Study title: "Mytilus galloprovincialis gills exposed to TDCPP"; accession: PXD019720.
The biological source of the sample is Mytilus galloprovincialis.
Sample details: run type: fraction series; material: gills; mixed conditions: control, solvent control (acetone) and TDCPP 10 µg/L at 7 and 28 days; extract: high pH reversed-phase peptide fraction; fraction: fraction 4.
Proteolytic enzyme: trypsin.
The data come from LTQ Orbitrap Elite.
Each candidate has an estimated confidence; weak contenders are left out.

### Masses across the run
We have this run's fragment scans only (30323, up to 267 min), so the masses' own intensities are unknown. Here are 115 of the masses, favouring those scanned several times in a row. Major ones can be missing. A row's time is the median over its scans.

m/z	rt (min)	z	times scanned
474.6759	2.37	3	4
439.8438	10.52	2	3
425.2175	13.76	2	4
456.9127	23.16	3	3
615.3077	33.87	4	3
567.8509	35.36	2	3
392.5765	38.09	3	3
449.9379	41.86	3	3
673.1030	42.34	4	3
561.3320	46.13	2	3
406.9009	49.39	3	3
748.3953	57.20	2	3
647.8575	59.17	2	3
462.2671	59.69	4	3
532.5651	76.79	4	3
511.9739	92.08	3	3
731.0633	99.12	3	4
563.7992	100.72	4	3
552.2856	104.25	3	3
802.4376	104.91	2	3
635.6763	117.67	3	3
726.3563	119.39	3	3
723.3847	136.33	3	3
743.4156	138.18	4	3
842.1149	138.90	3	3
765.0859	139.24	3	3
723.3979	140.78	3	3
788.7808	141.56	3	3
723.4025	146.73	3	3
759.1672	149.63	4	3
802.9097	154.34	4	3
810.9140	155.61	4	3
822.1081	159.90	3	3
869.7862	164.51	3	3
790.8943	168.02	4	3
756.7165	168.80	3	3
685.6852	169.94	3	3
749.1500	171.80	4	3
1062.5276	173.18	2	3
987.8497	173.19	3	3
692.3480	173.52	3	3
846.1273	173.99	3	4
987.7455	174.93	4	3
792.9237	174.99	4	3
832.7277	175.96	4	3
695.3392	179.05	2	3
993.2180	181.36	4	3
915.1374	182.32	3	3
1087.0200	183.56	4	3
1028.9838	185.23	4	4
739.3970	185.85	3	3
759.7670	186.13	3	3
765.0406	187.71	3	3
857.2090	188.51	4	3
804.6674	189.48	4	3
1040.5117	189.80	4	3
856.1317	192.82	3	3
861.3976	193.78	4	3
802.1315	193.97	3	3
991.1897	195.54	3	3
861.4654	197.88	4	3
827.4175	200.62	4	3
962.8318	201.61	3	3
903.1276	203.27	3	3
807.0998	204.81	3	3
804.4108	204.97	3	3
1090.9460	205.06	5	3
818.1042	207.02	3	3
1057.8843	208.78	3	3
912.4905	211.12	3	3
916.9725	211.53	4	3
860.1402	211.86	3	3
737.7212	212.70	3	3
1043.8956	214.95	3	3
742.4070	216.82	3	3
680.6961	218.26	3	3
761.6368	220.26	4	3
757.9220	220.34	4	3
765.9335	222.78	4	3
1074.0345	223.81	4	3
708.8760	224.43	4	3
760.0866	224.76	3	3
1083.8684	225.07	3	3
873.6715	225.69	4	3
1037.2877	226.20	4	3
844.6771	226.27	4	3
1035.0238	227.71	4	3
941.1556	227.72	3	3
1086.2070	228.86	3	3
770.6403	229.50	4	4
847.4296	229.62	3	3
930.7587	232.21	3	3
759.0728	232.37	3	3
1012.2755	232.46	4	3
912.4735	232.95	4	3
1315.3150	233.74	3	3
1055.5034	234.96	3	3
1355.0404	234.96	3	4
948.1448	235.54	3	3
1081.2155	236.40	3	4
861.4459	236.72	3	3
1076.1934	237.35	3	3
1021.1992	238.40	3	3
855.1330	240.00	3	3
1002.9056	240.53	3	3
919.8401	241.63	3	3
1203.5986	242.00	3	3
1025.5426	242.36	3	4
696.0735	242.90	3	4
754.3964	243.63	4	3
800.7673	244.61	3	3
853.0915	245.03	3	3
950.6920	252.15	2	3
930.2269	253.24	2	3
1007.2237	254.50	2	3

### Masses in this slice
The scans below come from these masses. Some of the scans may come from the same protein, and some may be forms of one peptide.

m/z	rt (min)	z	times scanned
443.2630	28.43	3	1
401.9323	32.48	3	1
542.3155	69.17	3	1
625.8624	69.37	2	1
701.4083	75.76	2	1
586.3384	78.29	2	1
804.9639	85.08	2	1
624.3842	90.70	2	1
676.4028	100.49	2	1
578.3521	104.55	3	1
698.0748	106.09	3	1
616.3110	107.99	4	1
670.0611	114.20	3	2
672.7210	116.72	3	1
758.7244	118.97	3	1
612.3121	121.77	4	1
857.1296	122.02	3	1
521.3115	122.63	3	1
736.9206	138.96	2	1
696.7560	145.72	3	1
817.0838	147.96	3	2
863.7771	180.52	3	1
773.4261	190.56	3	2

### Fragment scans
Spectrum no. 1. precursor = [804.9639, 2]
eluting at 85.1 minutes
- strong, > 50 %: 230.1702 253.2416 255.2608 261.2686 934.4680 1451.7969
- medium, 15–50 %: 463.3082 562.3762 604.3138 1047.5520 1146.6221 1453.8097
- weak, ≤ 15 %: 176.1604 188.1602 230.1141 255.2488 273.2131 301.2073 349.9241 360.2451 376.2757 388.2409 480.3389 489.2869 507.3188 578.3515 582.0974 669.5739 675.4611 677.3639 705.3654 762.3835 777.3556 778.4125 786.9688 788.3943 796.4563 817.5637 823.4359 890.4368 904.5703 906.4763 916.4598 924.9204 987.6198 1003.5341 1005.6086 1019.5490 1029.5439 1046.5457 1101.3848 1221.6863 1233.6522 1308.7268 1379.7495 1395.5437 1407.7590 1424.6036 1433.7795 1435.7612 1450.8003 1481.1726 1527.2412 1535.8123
Proposed sequence: [TMT6plex]-ASTDTTQIVSK[TMT6plex] (prob. 99%)
Ion assignments: whole tag at 230.1702, a1 at 273.2131, b1 at 301.2073, a2 at 360.2451, y1 at 376.2757, b2 at 388.2409, y2 at 463.3082, b3 at 489.2869, y3 at 562.3762, b4 at 604.3138, y4 at 675.4611, a5 at 677.3639, b5 at 705.3654, b6-H2O at 788.3943, parent-NH3^2+ at 796.4563, y6 at 904.5703, a7 at 906.4763, b7-H2O at 916.4598, b7 at 934.4680, y7 at 1005.6086, b8-H2O at 1029.5439, b8 at 1047.5520, b9 at 1146.6221, y9 at 1221.6863, b10 at 1233.6522, y10 at 1308.7268

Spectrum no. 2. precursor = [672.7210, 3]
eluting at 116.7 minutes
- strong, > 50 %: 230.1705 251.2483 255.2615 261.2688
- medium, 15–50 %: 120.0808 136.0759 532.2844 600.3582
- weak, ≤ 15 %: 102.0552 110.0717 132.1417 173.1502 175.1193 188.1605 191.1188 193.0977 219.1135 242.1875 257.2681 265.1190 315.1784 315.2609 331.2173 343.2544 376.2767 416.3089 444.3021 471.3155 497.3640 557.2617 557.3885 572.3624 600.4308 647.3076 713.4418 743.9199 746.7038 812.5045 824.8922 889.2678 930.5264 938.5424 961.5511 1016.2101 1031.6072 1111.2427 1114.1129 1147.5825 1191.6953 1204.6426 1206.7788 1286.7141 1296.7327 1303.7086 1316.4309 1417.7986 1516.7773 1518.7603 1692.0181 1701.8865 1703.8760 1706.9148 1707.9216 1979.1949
Proposed sequence: [TMT6plex]-LQELVAEK[TMT6plex]DQGATR (prob. 99%)
Ion assignments: immonium E at 102.0552, y1 at 175.1193, whole tag at 230.1705, a1 at 315.2609, b1 at 343.2544, b2 at 471.3155, y5 at 532.2844, a3 at 572.3624, b3 at 600.3582, y6 at 647.3076, b4 at 713.4418, b5 at 812.5045, y9 at 1204.6426, y10-NH3 at 1286.7141, y10 at 1303.7086

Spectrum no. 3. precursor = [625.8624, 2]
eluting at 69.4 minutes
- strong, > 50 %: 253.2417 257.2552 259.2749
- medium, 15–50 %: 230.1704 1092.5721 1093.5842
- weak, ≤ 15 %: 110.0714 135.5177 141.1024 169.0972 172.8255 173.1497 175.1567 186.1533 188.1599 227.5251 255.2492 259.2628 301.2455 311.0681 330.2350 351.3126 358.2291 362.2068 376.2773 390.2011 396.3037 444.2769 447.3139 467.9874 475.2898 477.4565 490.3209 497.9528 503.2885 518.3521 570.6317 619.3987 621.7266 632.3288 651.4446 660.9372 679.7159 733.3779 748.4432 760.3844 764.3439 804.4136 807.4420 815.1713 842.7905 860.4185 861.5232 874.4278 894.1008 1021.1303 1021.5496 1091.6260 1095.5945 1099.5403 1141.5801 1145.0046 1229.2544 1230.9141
Proposed sequence: [TMT6plex]-C[Carbamidomethyl]LETAAK[TMT6plex] (prob. 90%)
Ion assignments: whole tag at 230.1704, a1 at 362.2068, y1 at 376.2773, b1 at 390.2011, y2 at 447.3139, a2 at 475.2898, b2 at 503.2885, y3 at 518.3521, y4 at 619.3987, b3 at 632.3288, b4 at 733.3779, y5 at 748.4432, b5 at 804.4136, y6 at 861.5232

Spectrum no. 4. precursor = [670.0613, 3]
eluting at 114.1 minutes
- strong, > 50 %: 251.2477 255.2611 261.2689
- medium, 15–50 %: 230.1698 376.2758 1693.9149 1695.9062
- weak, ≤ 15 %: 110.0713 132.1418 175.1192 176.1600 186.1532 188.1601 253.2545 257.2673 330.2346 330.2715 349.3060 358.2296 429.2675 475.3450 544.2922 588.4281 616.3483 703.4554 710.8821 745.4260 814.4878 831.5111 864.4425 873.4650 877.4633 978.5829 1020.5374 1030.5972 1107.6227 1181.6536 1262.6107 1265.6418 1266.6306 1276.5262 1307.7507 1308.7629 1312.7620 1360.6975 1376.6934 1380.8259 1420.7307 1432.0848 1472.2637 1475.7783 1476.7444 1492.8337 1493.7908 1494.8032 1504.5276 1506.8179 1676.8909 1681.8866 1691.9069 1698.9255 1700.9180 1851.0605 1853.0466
Proposed sequence: [TMT6plex]-QADK[TMT6plex]EFQDLVK[TMT6plex] (prob. 99%)
Ion assignments: whole tag at 230.1698, a1 at 330.2346, b1 at 358.2296, y1 at 376.2758, b2 at 429.2675, y2 at 475.3450, b3 at 544.2922, y3 at 588.4281, y4 at 703.4554, b8^2+ at 710.8821, y5-NH3 at 814.4878, y5 at 831.5111, y6 at 978.5829, b5 at 1030.5972, y7 at 1107.6227, b8 at 1420.7307

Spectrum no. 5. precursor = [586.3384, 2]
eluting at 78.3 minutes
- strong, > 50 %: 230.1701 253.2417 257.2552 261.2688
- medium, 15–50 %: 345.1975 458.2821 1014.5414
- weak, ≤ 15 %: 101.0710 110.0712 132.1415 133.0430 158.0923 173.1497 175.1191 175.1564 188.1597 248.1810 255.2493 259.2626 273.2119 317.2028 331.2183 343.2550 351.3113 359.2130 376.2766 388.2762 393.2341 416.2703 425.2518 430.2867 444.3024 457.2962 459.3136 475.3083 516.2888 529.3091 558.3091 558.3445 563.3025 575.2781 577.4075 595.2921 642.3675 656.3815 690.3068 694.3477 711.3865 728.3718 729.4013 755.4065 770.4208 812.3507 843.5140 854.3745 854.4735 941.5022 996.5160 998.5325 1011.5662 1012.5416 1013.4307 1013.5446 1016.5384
Proposed sequence: [TMT6plex]-SVPESPIGR at M+1 (prob. 75%)
Ion assignments: y1-NH3 at 158.0923, y1 at 175.1191, whole tag at 230.1701, b1 at 317.2028, a2 at 388.2762, b2 at 416.2703, y4-NH3 at 425.2518, y5 at 529.3091, b4 at 642.3675, b5-H2O at 711.3865, b5 at 729.4013, y7 at 755.4065, y8 at 854.4735

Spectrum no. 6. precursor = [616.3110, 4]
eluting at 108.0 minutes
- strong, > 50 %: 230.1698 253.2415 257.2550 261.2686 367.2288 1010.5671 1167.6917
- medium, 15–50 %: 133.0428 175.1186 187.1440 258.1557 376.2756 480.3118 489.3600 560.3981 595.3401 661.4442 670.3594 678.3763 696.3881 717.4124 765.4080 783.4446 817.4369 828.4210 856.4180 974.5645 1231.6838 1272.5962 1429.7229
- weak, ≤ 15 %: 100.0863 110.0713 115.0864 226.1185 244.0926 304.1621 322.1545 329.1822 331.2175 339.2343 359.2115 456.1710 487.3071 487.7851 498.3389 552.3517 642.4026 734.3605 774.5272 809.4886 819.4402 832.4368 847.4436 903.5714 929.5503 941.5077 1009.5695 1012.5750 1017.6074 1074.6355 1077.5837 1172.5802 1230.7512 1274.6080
Proposed sequence: [TMT6plex]-HIDTC[Carbamidomethyl]LPQDDPFK[TMT6plex]DM[Oxidation]R (prob. 99%)
Ion assignments: immonium H at 110.0713, immonium C(cam) at 133.0428, y1 at 175.1186, whole tag at 230.1698, y2-CH4SO at 258.1557, y2 at 322.1545, a1 at 339.2343, b1 at 367.2288, int PQDD at 456.1710, b2 at 480.3118, b3 at 595.3401, b4-H2O at 678.3763, b4 at 696.3881, int DPFK[TMT6plex] at 717.4124, a5 at 828.4210, b5 at 856.4180, y5 at 941.5077, y6-CH4SO at 974.5645, y10-CH4SO at 1429.7229

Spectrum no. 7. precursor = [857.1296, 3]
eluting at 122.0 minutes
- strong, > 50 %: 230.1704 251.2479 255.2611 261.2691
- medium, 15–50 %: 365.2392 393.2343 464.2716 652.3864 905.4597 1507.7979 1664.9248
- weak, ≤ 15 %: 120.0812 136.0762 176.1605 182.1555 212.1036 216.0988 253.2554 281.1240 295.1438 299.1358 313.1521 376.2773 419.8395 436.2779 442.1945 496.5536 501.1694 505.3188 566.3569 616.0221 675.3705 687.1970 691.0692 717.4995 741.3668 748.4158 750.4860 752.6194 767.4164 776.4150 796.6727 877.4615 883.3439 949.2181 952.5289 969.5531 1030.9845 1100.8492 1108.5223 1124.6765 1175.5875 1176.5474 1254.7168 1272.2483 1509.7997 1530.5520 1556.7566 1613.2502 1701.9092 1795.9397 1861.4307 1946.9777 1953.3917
Proposed sequence: [TMT6plex]-YAPNTEPNSIEK[TMT6plex]DFEK[TMT6plex] (prob. 99%)
Ion assignments: immonium F at 120.0812, immonium Y at 136.0762, whole tag at 230.1704, int PNS-H2O at 281.1240, int PNS at 299.1358, int PNT at 313.1521, a1 at 365.2392, y1 at 376.2773, b1 at 393.2343, a2 at 436.2779, int PNTE at 442.1945, b2 at 464.2716, y2 at 505.3188, y3 at 652.3864, b4 at 675.3705, a5 at 748.4158, y4 at 767.4164, b5 at 776.4150, a6 at 877.4615, b6 at 905.4597, y5 at 1124.6765, y10 at 1664.9248

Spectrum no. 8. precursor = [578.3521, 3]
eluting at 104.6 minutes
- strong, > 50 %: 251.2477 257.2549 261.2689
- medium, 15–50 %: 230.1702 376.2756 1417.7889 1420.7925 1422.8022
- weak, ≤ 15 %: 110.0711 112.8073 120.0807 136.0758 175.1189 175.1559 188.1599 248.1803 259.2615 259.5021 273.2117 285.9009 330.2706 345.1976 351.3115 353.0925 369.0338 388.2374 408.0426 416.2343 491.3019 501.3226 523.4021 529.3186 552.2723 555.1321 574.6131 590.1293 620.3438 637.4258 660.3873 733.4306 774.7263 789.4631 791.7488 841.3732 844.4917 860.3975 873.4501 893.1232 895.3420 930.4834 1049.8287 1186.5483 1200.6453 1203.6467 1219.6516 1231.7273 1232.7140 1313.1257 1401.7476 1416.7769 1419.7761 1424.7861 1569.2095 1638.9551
Proposed sequence: [TMT6plex]-DALNK[TMT6plex]LEDK[TMT6plex] (prob. 90%)
Ion assignments: whole tag at 230.1702, b1 at 345.1976, y1 at 376.2756, a2 at 388.2374, b2 at 416.2343, y2 at 491.3019, a3 at 501.3226, b3 at 529.3186, y3 at 620.3438, y4 at 733.4306

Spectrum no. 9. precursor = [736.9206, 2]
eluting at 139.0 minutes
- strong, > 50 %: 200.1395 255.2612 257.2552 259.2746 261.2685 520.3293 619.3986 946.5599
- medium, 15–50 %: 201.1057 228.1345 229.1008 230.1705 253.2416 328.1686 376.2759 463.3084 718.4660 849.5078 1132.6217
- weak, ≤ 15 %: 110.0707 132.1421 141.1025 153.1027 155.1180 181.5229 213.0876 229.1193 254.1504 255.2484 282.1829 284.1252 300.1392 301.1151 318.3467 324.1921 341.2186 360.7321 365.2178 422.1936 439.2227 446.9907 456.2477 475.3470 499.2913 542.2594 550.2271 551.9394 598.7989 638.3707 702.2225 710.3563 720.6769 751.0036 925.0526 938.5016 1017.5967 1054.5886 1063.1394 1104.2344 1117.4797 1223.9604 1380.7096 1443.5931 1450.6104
Proposed sequence: NLLDAPMVVGSK[TMT6plex] (prob. 99%)
Ion assignments: a2 at 200.1395, int PM-CO at 201.1057, b2 at 228.1345, int PM at 229.1008, int LD at 229.1193, whole tag at 230.1705, int DAP at 284.1252, int APM at 300.1392, b3-NH3 at 324.1921, int PMV at 328.1686, b3 at 341.2186, y1 at 376.2759, b4-NH3 at 439.2227, b4 at 456.2477, y2 at 463.3084, y3 at 520.3293, y4 at 619.3986, y5 at 718.4660, y6 at 849.5078, y7 at 946.5599, y8 at 1017.5967, y9 at 1132.6217

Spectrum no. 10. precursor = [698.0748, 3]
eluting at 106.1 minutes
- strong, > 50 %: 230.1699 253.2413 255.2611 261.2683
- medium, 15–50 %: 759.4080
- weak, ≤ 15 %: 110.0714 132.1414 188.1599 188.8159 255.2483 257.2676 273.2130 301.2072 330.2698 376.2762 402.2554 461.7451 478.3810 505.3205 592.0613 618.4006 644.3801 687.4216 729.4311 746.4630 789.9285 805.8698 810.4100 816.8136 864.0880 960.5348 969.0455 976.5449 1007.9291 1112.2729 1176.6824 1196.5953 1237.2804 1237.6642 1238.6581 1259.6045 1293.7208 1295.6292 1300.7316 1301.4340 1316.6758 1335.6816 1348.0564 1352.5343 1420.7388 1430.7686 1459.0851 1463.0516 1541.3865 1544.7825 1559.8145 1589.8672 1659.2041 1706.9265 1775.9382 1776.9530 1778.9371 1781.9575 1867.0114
Proposed sequence: [TMT6plex]-ATLEDK[TMT6plex]TEQLEK[TMT6plex] (prob. 99%)
Ion assignments: whole tag at 230.1699, a1 at 273.2130, b1 at 301.2072, y1 at 376.2762, b2 at 402.2554, y2 at 505.3205, y3 at 618.4006, b4 at 644.3801, y4-NH3 at 729.4311, y4 at 746.4630, b5 at 759.4080, y6 at 976.5449

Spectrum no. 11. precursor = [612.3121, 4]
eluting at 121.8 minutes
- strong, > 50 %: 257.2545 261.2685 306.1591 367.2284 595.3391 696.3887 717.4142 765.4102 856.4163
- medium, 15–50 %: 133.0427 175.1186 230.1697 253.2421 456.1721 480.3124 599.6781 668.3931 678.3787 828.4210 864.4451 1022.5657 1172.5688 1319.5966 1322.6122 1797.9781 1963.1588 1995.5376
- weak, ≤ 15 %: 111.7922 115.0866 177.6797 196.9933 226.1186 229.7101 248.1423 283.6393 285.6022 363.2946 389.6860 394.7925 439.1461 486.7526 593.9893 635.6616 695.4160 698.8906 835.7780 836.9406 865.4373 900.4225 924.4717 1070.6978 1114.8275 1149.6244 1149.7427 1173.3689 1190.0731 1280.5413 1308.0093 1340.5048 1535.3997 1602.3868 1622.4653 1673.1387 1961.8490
Against scan 6, this peptide measures about 16.00 Da lighter. Recurring here: that scan's b1, b2, b3, b4, b5 and y1. Shifted by that mass: scan 6's y2 to 306.1591.
Proposed sequence: [TMT6plex]-HIDTC[Carbamidomethyl]LPQDDPFK[TMT6plex]DMR (prob. 99%)
Ion assignments: immonium C(cam) at 133.0427, y1 at 175.1186, whole tag at 230.1697, y2 at 306.1591, b1 at 367.2284, int PQDD at 456.1721, b2 at 480.3124, b3 at 595.3391, a4 at 668.3931, b4-H2O at 678.3787, b4 at 696.3887, int DPFK[TMT6plex] at 717.4142, a5 at 828.4210, b5 at 856.4163, y6 at 1022.5657

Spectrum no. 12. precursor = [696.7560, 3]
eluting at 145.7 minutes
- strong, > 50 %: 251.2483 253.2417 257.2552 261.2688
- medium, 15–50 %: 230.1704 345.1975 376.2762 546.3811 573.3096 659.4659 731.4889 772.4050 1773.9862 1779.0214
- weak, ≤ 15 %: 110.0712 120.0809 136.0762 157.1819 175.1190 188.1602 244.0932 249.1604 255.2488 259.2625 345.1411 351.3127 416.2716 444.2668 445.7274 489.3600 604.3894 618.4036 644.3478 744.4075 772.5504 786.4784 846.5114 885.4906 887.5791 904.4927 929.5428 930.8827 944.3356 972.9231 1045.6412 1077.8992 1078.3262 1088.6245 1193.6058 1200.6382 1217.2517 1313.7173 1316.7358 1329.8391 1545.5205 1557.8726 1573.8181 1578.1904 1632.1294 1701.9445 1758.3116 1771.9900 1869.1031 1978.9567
Proposed sequence: [TMT6plex]-DVEAQIK[TMT6plex]DLELK[TMT6plex] (prob. 99%)
Ion assignments: whole tag at 230.1704, b1 at 345.1975, y1 at 376.2762, a2 at 416.2716, b2 at 444.2668, y2 at 489.3600, b3 at 573.3096, y3 at 618.4036, b4 at 644.3478, y4 at 731.4889, a5 at 744.4075, b5 at 772.4050, y5 at 846.5114, b6 at 885.4906

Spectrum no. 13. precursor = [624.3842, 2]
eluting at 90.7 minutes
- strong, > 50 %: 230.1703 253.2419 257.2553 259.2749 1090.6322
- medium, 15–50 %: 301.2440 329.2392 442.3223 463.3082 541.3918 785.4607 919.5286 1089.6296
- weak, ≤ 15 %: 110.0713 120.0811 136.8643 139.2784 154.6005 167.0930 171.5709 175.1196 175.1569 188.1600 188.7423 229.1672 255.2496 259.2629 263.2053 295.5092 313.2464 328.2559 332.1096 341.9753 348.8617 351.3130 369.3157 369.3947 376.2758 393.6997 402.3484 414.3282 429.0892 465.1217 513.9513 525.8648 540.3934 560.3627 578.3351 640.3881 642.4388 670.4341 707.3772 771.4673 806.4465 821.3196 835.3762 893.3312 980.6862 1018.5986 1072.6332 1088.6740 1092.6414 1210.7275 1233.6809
Proposed sequence: [TMT6plex]-VLVEDSK[TMT6plex] (prob. 50%) or [TMT6plex]-VIVEDSK[TMT6plex] (prob. 50%)
The I/L forms fit the peaks equally well.
Ion assignments under the best match: whole tag at 230.1703, a1 at 301.2440, b1 at 329.2392, int EDS at 332.1096, y1 at 376.2758, a2 at 414.3282, b2 at 442.3223, y2 at 463.3082, b3 at 541.3918, y3 at 578.3351, a4 at 642.4388, b4 at 670.4341, y4 at 707.3772, b5 at 785.4607, y5 at 806.4465, y6 at 919.5286

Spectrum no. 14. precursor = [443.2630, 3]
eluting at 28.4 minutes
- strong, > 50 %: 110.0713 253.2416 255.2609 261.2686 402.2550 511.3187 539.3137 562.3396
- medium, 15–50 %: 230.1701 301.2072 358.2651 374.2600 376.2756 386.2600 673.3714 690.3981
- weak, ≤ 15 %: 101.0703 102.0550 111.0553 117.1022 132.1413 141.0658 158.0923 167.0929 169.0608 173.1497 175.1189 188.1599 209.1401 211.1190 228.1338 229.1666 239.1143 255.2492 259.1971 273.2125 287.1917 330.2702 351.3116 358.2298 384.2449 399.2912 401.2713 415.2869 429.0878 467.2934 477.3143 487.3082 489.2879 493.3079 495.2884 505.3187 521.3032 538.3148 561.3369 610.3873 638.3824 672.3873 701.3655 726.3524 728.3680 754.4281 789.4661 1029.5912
Proposed sequence: [TMT6plex]-ATHVQGEK[TMT6plex] (prob. 99%)
Ion assignments: immonium Q at 101.0703, immonium E at 102.0550, immonium H at 110.0713, int TH-CO at 211.1190, int VQ at 228.1338, whole tag at 230.1701, int TH at 239.1143, a1 at 273.2125, b1 at 301.2072, y1-H2O at 358.2651, a2 at 374.2600, y1 at 376.2756, b2-H2O at 384.2449, b2 at 402.2550, y2-H2O at 487.3082, y2 at 505.3187, a3 at 511.3187, b3-H2O at 521.3032, b3 at 539.3137, y3 at 562.3396, a4 at 610.3873, b4 at 638.3824, y4-H2O at 672.3873, y4-NH3 at 673.3714, y4 at 690.3981, y5 at 789.4661

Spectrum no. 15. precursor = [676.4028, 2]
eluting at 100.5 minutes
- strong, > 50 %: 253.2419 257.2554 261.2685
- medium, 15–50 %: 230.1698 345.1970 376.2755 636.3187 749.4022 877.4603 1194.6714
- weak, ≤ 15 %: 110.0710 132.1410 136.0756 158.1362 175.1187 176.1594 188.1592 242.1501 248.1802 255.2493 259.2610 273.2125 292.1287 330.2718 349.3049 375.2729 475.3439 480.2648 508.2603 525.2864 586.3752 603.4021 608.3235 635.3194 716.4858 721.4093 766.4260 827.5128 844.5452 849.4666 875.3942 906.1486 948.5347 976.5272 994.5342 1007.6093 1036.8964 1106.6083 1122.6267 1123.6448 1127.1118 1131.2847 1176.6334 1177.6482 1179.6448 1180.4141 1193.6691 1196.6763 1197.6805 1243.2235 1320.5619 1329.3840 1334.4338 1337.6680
Proposed sequence: [TMT6plex]-DYQLQVK[TMT6plex] (prob. 50%) or [TMT6plex]-DYQIQVK[TMT6plex] (prob. 50%)
The I/L forms fit the peaks equally well.
Ion assignments under the best match: immonium Y at 136.0756, whole tag at 230.1698, b1 at 345.1970, y1 at 376.2755, y2 at 475.3439, a2 at 480.2648, b2 at 508.2603, y3-NH3 at 586.3752, y3 at 603.4021, a3 at 608.3235, b3 at 636.3187, y4 at 716.4858, a4 at 721.4093, b4 at 749.4022, y5-NH3 at 827.5128, y5 at 844.5452, a5 at 849.4666, b5 at 877.4603, a6 at 948.5347, b6 at 976.5272, y6 at 1007.6093

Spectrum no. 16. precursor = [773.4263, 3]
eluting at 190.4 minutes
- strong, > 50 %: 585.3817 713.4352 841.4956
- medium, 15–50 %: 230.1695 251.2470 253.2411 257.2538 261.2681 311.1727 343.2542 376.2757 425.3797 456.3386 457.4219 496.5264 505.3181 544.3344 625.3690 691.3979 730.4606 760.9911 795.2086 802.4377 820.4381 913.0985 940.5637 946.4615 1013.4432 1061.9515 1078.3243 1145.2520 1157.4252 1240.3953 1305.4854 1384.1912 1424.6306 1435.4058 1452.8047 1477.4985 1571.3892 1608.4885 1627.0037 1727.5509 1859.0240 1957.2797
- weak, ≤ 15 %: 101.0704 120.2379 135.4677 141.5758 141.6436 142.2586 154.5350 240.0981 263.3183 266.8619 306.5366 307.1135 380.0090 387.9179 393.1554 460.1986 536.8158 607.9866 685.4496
Proposed sequence: [TMT6plex]-IIEQQVTELTNEWEK[TMT6plex] (prob. 99%)
Ion assignments: immonium Q at 101.0704, whole tag at 230.1695, b1 at 343.2542, y1 at 376.2757, b2 at 456.3386, y2 at 505.3181, b3 at 585.3817, y3 at 691.3979, b4 at 713.4352, y4 at 820.4381, b5 at 841.4956, b6 at 940.5637

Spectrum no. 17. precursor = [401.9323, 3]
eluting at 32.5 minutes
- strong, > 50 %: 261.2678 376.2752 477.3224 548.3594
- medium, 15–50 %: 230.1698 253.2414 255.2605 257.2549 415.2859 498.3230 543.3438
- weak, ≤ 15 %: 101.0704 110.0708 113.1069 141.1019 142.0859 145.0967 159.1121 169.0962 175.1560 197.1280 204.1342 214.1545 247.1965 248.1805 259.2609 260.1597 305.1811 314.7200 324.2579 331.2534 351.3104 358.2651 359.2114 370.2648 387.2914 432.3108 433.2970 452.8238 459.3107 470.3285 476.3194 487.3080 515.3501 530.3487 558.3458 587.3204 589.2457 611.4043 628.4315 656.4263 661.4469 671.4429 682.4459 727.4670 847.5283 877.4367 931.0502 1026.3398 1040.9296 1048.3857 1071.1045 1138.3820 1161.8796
Proposed sequence: K[TMT6plex]NLAATK[TMT6plex] (prob. 10%) or K[TMT6plex]NIAATK[TMT6plex] (prob. 10%) or K[TMT6plex]NALATK[TMT6plex] (prob. 5%)
Ion assignments under the best match: whole tag at 230.1698, y1-H2O at 358.2651, y1 at 376.2752, y2-H2O at 459.3107, y2 at 477.3224, y3-H2O at 530.3487, y3 at 548.3594, a4 at 628.4315, b4 at 656.4263, b5 at 727.4670

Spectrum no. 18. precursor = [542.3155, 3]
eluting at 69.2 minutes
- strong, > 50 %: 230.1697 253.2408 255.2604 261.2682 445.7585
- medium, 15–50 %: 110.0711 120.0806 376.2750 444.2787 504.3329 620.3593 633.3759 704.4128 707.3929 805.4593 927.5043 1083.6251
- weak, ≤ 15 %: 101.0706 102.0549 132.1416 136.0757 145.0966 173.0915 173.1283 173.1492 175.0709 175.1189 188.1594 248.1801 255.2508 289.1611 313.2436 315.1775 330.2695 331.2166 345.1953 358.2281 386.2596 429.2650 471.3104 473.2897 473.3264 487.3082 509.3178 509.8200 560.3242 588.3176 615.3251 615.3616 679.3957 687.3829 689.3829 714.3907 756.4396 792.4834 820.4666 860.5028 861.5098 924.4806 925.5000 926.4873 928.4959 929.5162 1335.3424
Proposed sequence: FK[TMT6plex]DSLTAEQK[TMT6plex] (prob. 99%)
Ion assignments: immonium Q at 101.0706, immonium E at 102.0549, immonium F at 120.0806, whole tag at 230.1697, b4-H2O^2+ at 345.1953, y1 at 376.2750, y2-NH3 at 487.3082, y2 at 504.3329, int K[TMT6plex]DS at 560.3242, y3-H2O at 615.3616, b3 at 620.3593, y3 at 633.3759, a4 at 679.3957, y4-NH3 at 687.3829, b4-H2O at 689.3829, y4 at 704.4128, b4 at 707.3929, y5 at 805.4593

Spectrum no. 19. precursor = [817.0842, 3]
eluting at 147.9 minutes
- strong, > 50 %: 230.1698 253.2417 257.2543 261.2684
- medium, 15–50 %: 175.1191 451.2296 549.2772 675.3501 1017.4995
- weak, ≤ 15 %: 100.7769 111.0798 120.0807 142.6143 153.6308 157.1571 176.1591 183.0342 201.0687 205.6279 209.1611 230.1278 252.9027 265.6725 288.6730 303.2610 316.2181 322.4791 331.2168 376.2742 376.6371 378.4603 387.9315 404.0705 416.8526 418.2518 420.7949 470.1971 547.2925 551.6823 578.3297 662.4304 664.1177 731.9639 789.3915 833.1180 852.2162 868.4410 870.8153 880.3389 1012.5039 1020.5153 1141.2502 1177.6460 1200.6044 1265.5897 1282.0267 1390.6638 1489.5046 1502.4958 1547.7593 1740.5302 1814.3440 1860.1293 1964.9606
Proposed sequence: [TMT6plex]-TSEQNLDTFFK[TMT6plex]NDFER (prob. 95%)
Ion assignments: immonium F at 120.0807, y1 at 175.1191, whole tag at 230.1698, b1 at 331.2168, b2 at 418.2518, y3 at 451.2296, b3 at 547.2925, b4 at 675.3501, b5 at 789.3915, b7 at 1017.4995, y10 at 1547.7593

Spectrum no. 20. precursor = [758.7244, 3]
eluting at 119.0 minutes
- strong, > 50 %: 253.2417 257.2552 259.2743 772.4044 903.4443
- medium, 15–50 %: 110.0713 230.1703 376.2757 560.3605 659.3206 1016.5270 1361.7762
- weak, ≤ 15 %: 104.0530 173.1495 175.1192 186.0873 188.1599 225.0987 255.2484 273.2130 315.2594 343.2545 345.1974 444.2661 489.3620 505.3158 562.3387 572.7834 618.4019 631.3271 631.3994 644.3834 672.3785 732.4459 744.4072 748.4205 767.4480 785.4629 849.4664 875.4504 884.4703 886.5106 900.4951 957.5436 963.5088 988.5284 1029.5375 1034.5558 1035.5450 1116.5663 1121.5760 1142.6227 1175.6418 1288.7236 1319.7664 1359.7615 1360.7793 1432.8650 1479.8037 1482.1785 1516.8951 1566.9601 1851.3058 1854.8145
Proposed sequence: [TMT6plex]-DEGQLMIHSANTWGEK[TMT6plex] (prob. 99%)
Ion assignments: immonium M at 104.0530, immonium H at 110.0713, whole tag at 230.1703, b1 at 345.1974, y1 at 376.2757, y2 at 505.3158, y3 at 562.3387, a4 at 631.3271, b4 at 659.3206, a5 at 744.4072, y4 at 748.4205, b5 at 772.4044, y5 at 849.4664, a6 at 875.4504, b6 at 903.4443, y6 at 963.5088, a7 at 988.5284, b7 at 1016.5270, y7 at 1034.5558, y8 at 1121.5760

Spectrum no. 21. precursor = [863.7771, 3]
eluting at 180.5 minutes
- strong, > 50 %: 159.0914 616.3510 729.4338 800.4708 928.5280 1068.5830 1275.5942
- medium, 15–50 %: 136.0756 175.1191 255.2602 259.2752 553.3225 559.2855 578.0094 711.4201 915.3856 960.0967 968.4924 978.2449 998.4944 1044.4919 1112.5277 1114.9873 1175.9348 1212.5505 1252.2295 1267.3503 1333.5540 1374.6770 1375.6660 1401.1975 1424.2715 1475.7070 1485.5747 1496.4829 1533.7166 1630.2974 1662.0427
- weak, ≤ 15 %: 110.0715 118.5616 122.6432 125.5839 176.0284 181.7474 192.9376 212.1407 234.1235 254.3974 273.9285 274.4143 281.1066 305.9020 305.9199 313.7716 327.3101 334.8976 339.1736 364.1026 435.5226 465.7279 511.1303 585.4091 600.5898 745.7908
Proposed sequence: [TMT6plex]-LDGTLAQWTVYDDSIEQLHR (prob. 99%)
Ion assignments: immonium H at 110.0715, immonium Y at 136.0756, immonium W at 159.0914, y1 at 175.1191, y4 at 553.3225, b4 at 616.3510, b5-H2O at 711.4201, b5 at 729.4338, b6 at 800.4708, b7 at 928.5280, y9 at 1112.5277, y10 at 1275.5942, y11 at 1374.6770, y12 at 1475.7070

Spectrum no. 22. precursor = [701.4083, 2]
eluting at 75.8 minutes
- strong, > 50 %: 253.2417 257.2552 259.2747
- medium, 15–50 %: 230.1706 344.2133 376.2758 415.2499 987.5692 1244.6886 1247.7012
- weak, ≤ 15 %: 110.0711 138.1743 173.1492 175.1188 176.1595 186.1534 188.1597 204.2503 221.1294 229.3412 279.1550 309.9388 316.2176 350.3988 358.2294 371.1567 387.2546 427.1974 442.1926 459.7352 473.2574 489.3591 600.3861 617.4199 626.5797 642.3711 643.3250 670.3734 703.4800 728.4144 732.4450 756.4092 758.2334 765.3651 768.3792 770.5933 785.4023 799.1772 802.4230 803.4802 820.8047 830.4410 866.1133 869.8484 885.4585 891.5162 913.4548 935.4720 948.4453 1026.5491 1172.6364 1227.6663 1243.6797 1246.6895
Proposed sequence: [TMT6plex]-NAPSADQLK[TMT6plex] (prob. 99%)
Ion assignments: whole tag at 230.1706, a1 at 316.2176, b1 at 344.2133, int PSAD at 371.1567, y1 at 376.2758, a2 at 387.2546, b2 at 415.2499, y2 at 489.3591, y3-NH3 at 600.3861, y3 at 617.4199, b5 at 670.3734, y4 at 732.4450, b6-NH3 at 768.3792, b6 at 785.4023, y5 at 803.4802, a7 at 885.4585, b7 at 913.4548, y7 at 987.5692, b8 at 1026.5491

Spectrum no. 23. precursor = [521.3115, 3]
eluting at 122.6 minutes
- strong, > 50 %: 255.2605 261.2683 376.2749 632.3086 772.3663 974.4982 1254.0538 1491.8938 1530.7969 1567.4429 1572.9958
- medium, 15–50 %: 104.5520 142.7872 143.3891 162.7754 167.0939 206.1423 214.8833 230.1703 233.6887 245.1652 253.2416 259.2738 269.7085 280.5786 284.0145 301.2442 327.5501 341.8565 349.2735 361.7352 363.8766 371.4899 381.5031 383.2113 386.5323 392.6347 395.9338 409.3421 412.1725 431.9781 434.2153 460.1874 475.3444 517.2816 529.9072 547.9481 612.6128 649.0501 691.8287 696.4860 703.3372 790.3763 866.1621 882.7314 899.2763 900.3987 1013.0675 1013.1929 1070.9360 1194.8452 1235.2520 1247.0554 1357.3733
Proposed sequence: [TMT6plex]-TADDASLALVK[TMT6plex] (prob. 99%)
Ion assignments: whole tag at 230.1703, y1 at 376.2749, y2 at 475.3444, b3 at 517.2816, b4 at 632.3086, b6-H2O at 772.3663, b6 at 790.3763, b8 at 974.4982

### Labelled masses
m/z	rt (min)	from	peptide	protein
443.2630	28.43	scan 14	[TMT6plex]-ATHVQGEK[TMT6plex]	Nesprin-1 (A0A8B6F2T3)
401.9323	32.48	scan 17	K[TMT6plex]NLAATK[TMT6plex] (only a guess)	Nesprin-1 (A0A8B6F2T3), if the peptide is right
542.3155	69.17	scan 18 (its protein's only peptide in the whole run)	FK[TMT6plex]DSLTAEQK[TMT6plex]	HMG box domain-containing protein (A0A8B6ENN9) (rests on one peptide)
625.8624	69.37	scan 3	[TMT6plex]-C[Carbamidomethyl]LETAAK[TMT6plex]	Intraflagellar transport protein 172 (A0A8B6GRL5)
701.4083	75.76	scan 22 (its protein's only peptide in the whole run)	[TMT6plex]-NAPSADQLK[TMT6plex]	ATP-dependent DNA helicase 2 subunit 2 (A0A8B6DPW3) (rests on one peptide)
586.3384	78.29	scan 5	[TMT6plex]-SVPESPIGR at M+1 (uncertain)	PAN2 (A0A126Q9B5), if the peptide is right
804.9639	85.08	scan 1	[TMT6plex]-ASTDTTQIVSK[TMT6plex]	Nesprin-1 (A0A8B6F2T3)
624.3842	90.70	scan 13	[TMT6plex]-VLVEDSK[TMT6plex] (I or L uncertain)	PAN2 (A0A126Q9B5)
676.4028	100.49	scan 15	[TMT6plex]-DYQLQVK[TMT6plex] (I or L uncertain)	Arachidonate 5-lipoxygenase (A0A8B6CA31)
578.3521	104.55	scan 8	[TMT6plex]-DALNK[TMT6plex]LEDK[TMT6plex]	Nesprin-1 (A0A8B6F2T3)
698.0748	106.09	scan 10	[TMT6plex]-ATLEDK[TMT6plex]TEQLEK[TMT6plex]	Nesprin-1 (A0A8B6F2T3)
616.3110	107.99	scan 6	[TMT6plex]-HIDTC[Carbamidomethyl]LPQDDPFK[TMT6plex]DM[Oxidation]R	Arachidonate 5-lipoxygenase (A0A8B6CA31)
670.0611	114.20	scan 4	[TMT6plex]-QADK[TMT6plex]EFQDLVK[TMT6plex]	Nesprin-1 (A0A8B6F2T3)
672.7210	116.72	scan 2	[TMT6plex]-LQELVAEK[TMT6plex]DQGATR	Nesprin-1 (A0A8B6F2T3)
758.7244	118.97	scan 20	[TMT6plex]-DEGQLMIHSANTWGEK[TMT6plex]	Nesprin-1 (A0A8B6F2T3)
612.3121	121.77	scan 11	[TMT6plex]-HIDTC[Carbamidomethyl]LPQDDPFK[TMT6plex]DMR	Arachidonate 5-lipoxygenase (A0A8B6CA31)
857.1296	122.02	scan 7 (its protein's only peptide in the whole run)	[TMT6plex]-YAPNTEPNSIEK[TMT6plex]DFEK[TMT6plex]	Glutathione peroxidase (I6SBG2) (rests on one peptide)
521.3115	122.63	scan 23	[TMT6plex]-TADDASLALVK[TMT6plex]	Dolichyl-diphosphooligosaccharide--protein glycosyltransferase 48 kDa subunit (A0A8B6EYM9)
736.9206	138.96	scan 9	NLLDAPMVVGSK[TMT6plex]	Dolichyl-diphosphooligosaccharide--protein glycosyltransferase 48 kDa subunit (A0A8B6EYM9)
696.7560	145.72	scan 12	[TMT6plex]-DVEAQIK[TMT6plex]DLELK[TMT6plex]	Nesprin-1 (A0A8B6F2T3)
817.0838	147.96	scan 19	[TMT6plex]-TSEQNLDTFFK[TMT6plex]NDFER	Arachidonate 5-lipoxygenase (A0A8B6CA31)
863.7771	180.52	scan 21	[TMT6plex]-LDGTLAQWTVYDDSIEQLHR	Nesprin-1 (A0A8B6F2T3)
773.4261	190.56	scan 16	[TMT6plex]-IIEQQVTELTNEWEK[TMT6plex]	Nesprin-1 (A0A8B6F2T3)

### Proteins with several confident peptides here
- Scans 1, 2, 4, 8, 10, 12, 14, 16, 20 and 21: 10 peptides of Nesprin-1 (MGAL_10B088968, A0A8B6F2T3). These scans cover residues 148-158, 548-555, 616-627, 744-757, 1847-1866, 2098-2109, 2224-2239, 2357-2367, 2766-2774 and 3084-3098 of its 3531 residues. Scan 17 may belong here too.
- Scans 6, 11, 15 and 19: 3 peptides of Arachidonate 5-lipoxygenase (MGAL_10B062342, A0A8B6CA31). These scans cover residues 33-48, 115-130 and 140-146 of its 355 residues.
- Scans 9 and 23: 2 peptides of Dolichyl-diphosphooligosaccharide--protein glycosyltransferase 48 kDa subunit (MGAL_10B064846, A0A8B6EYM9). These scans cover residues 58-68 and 159-170 of its 447 residues.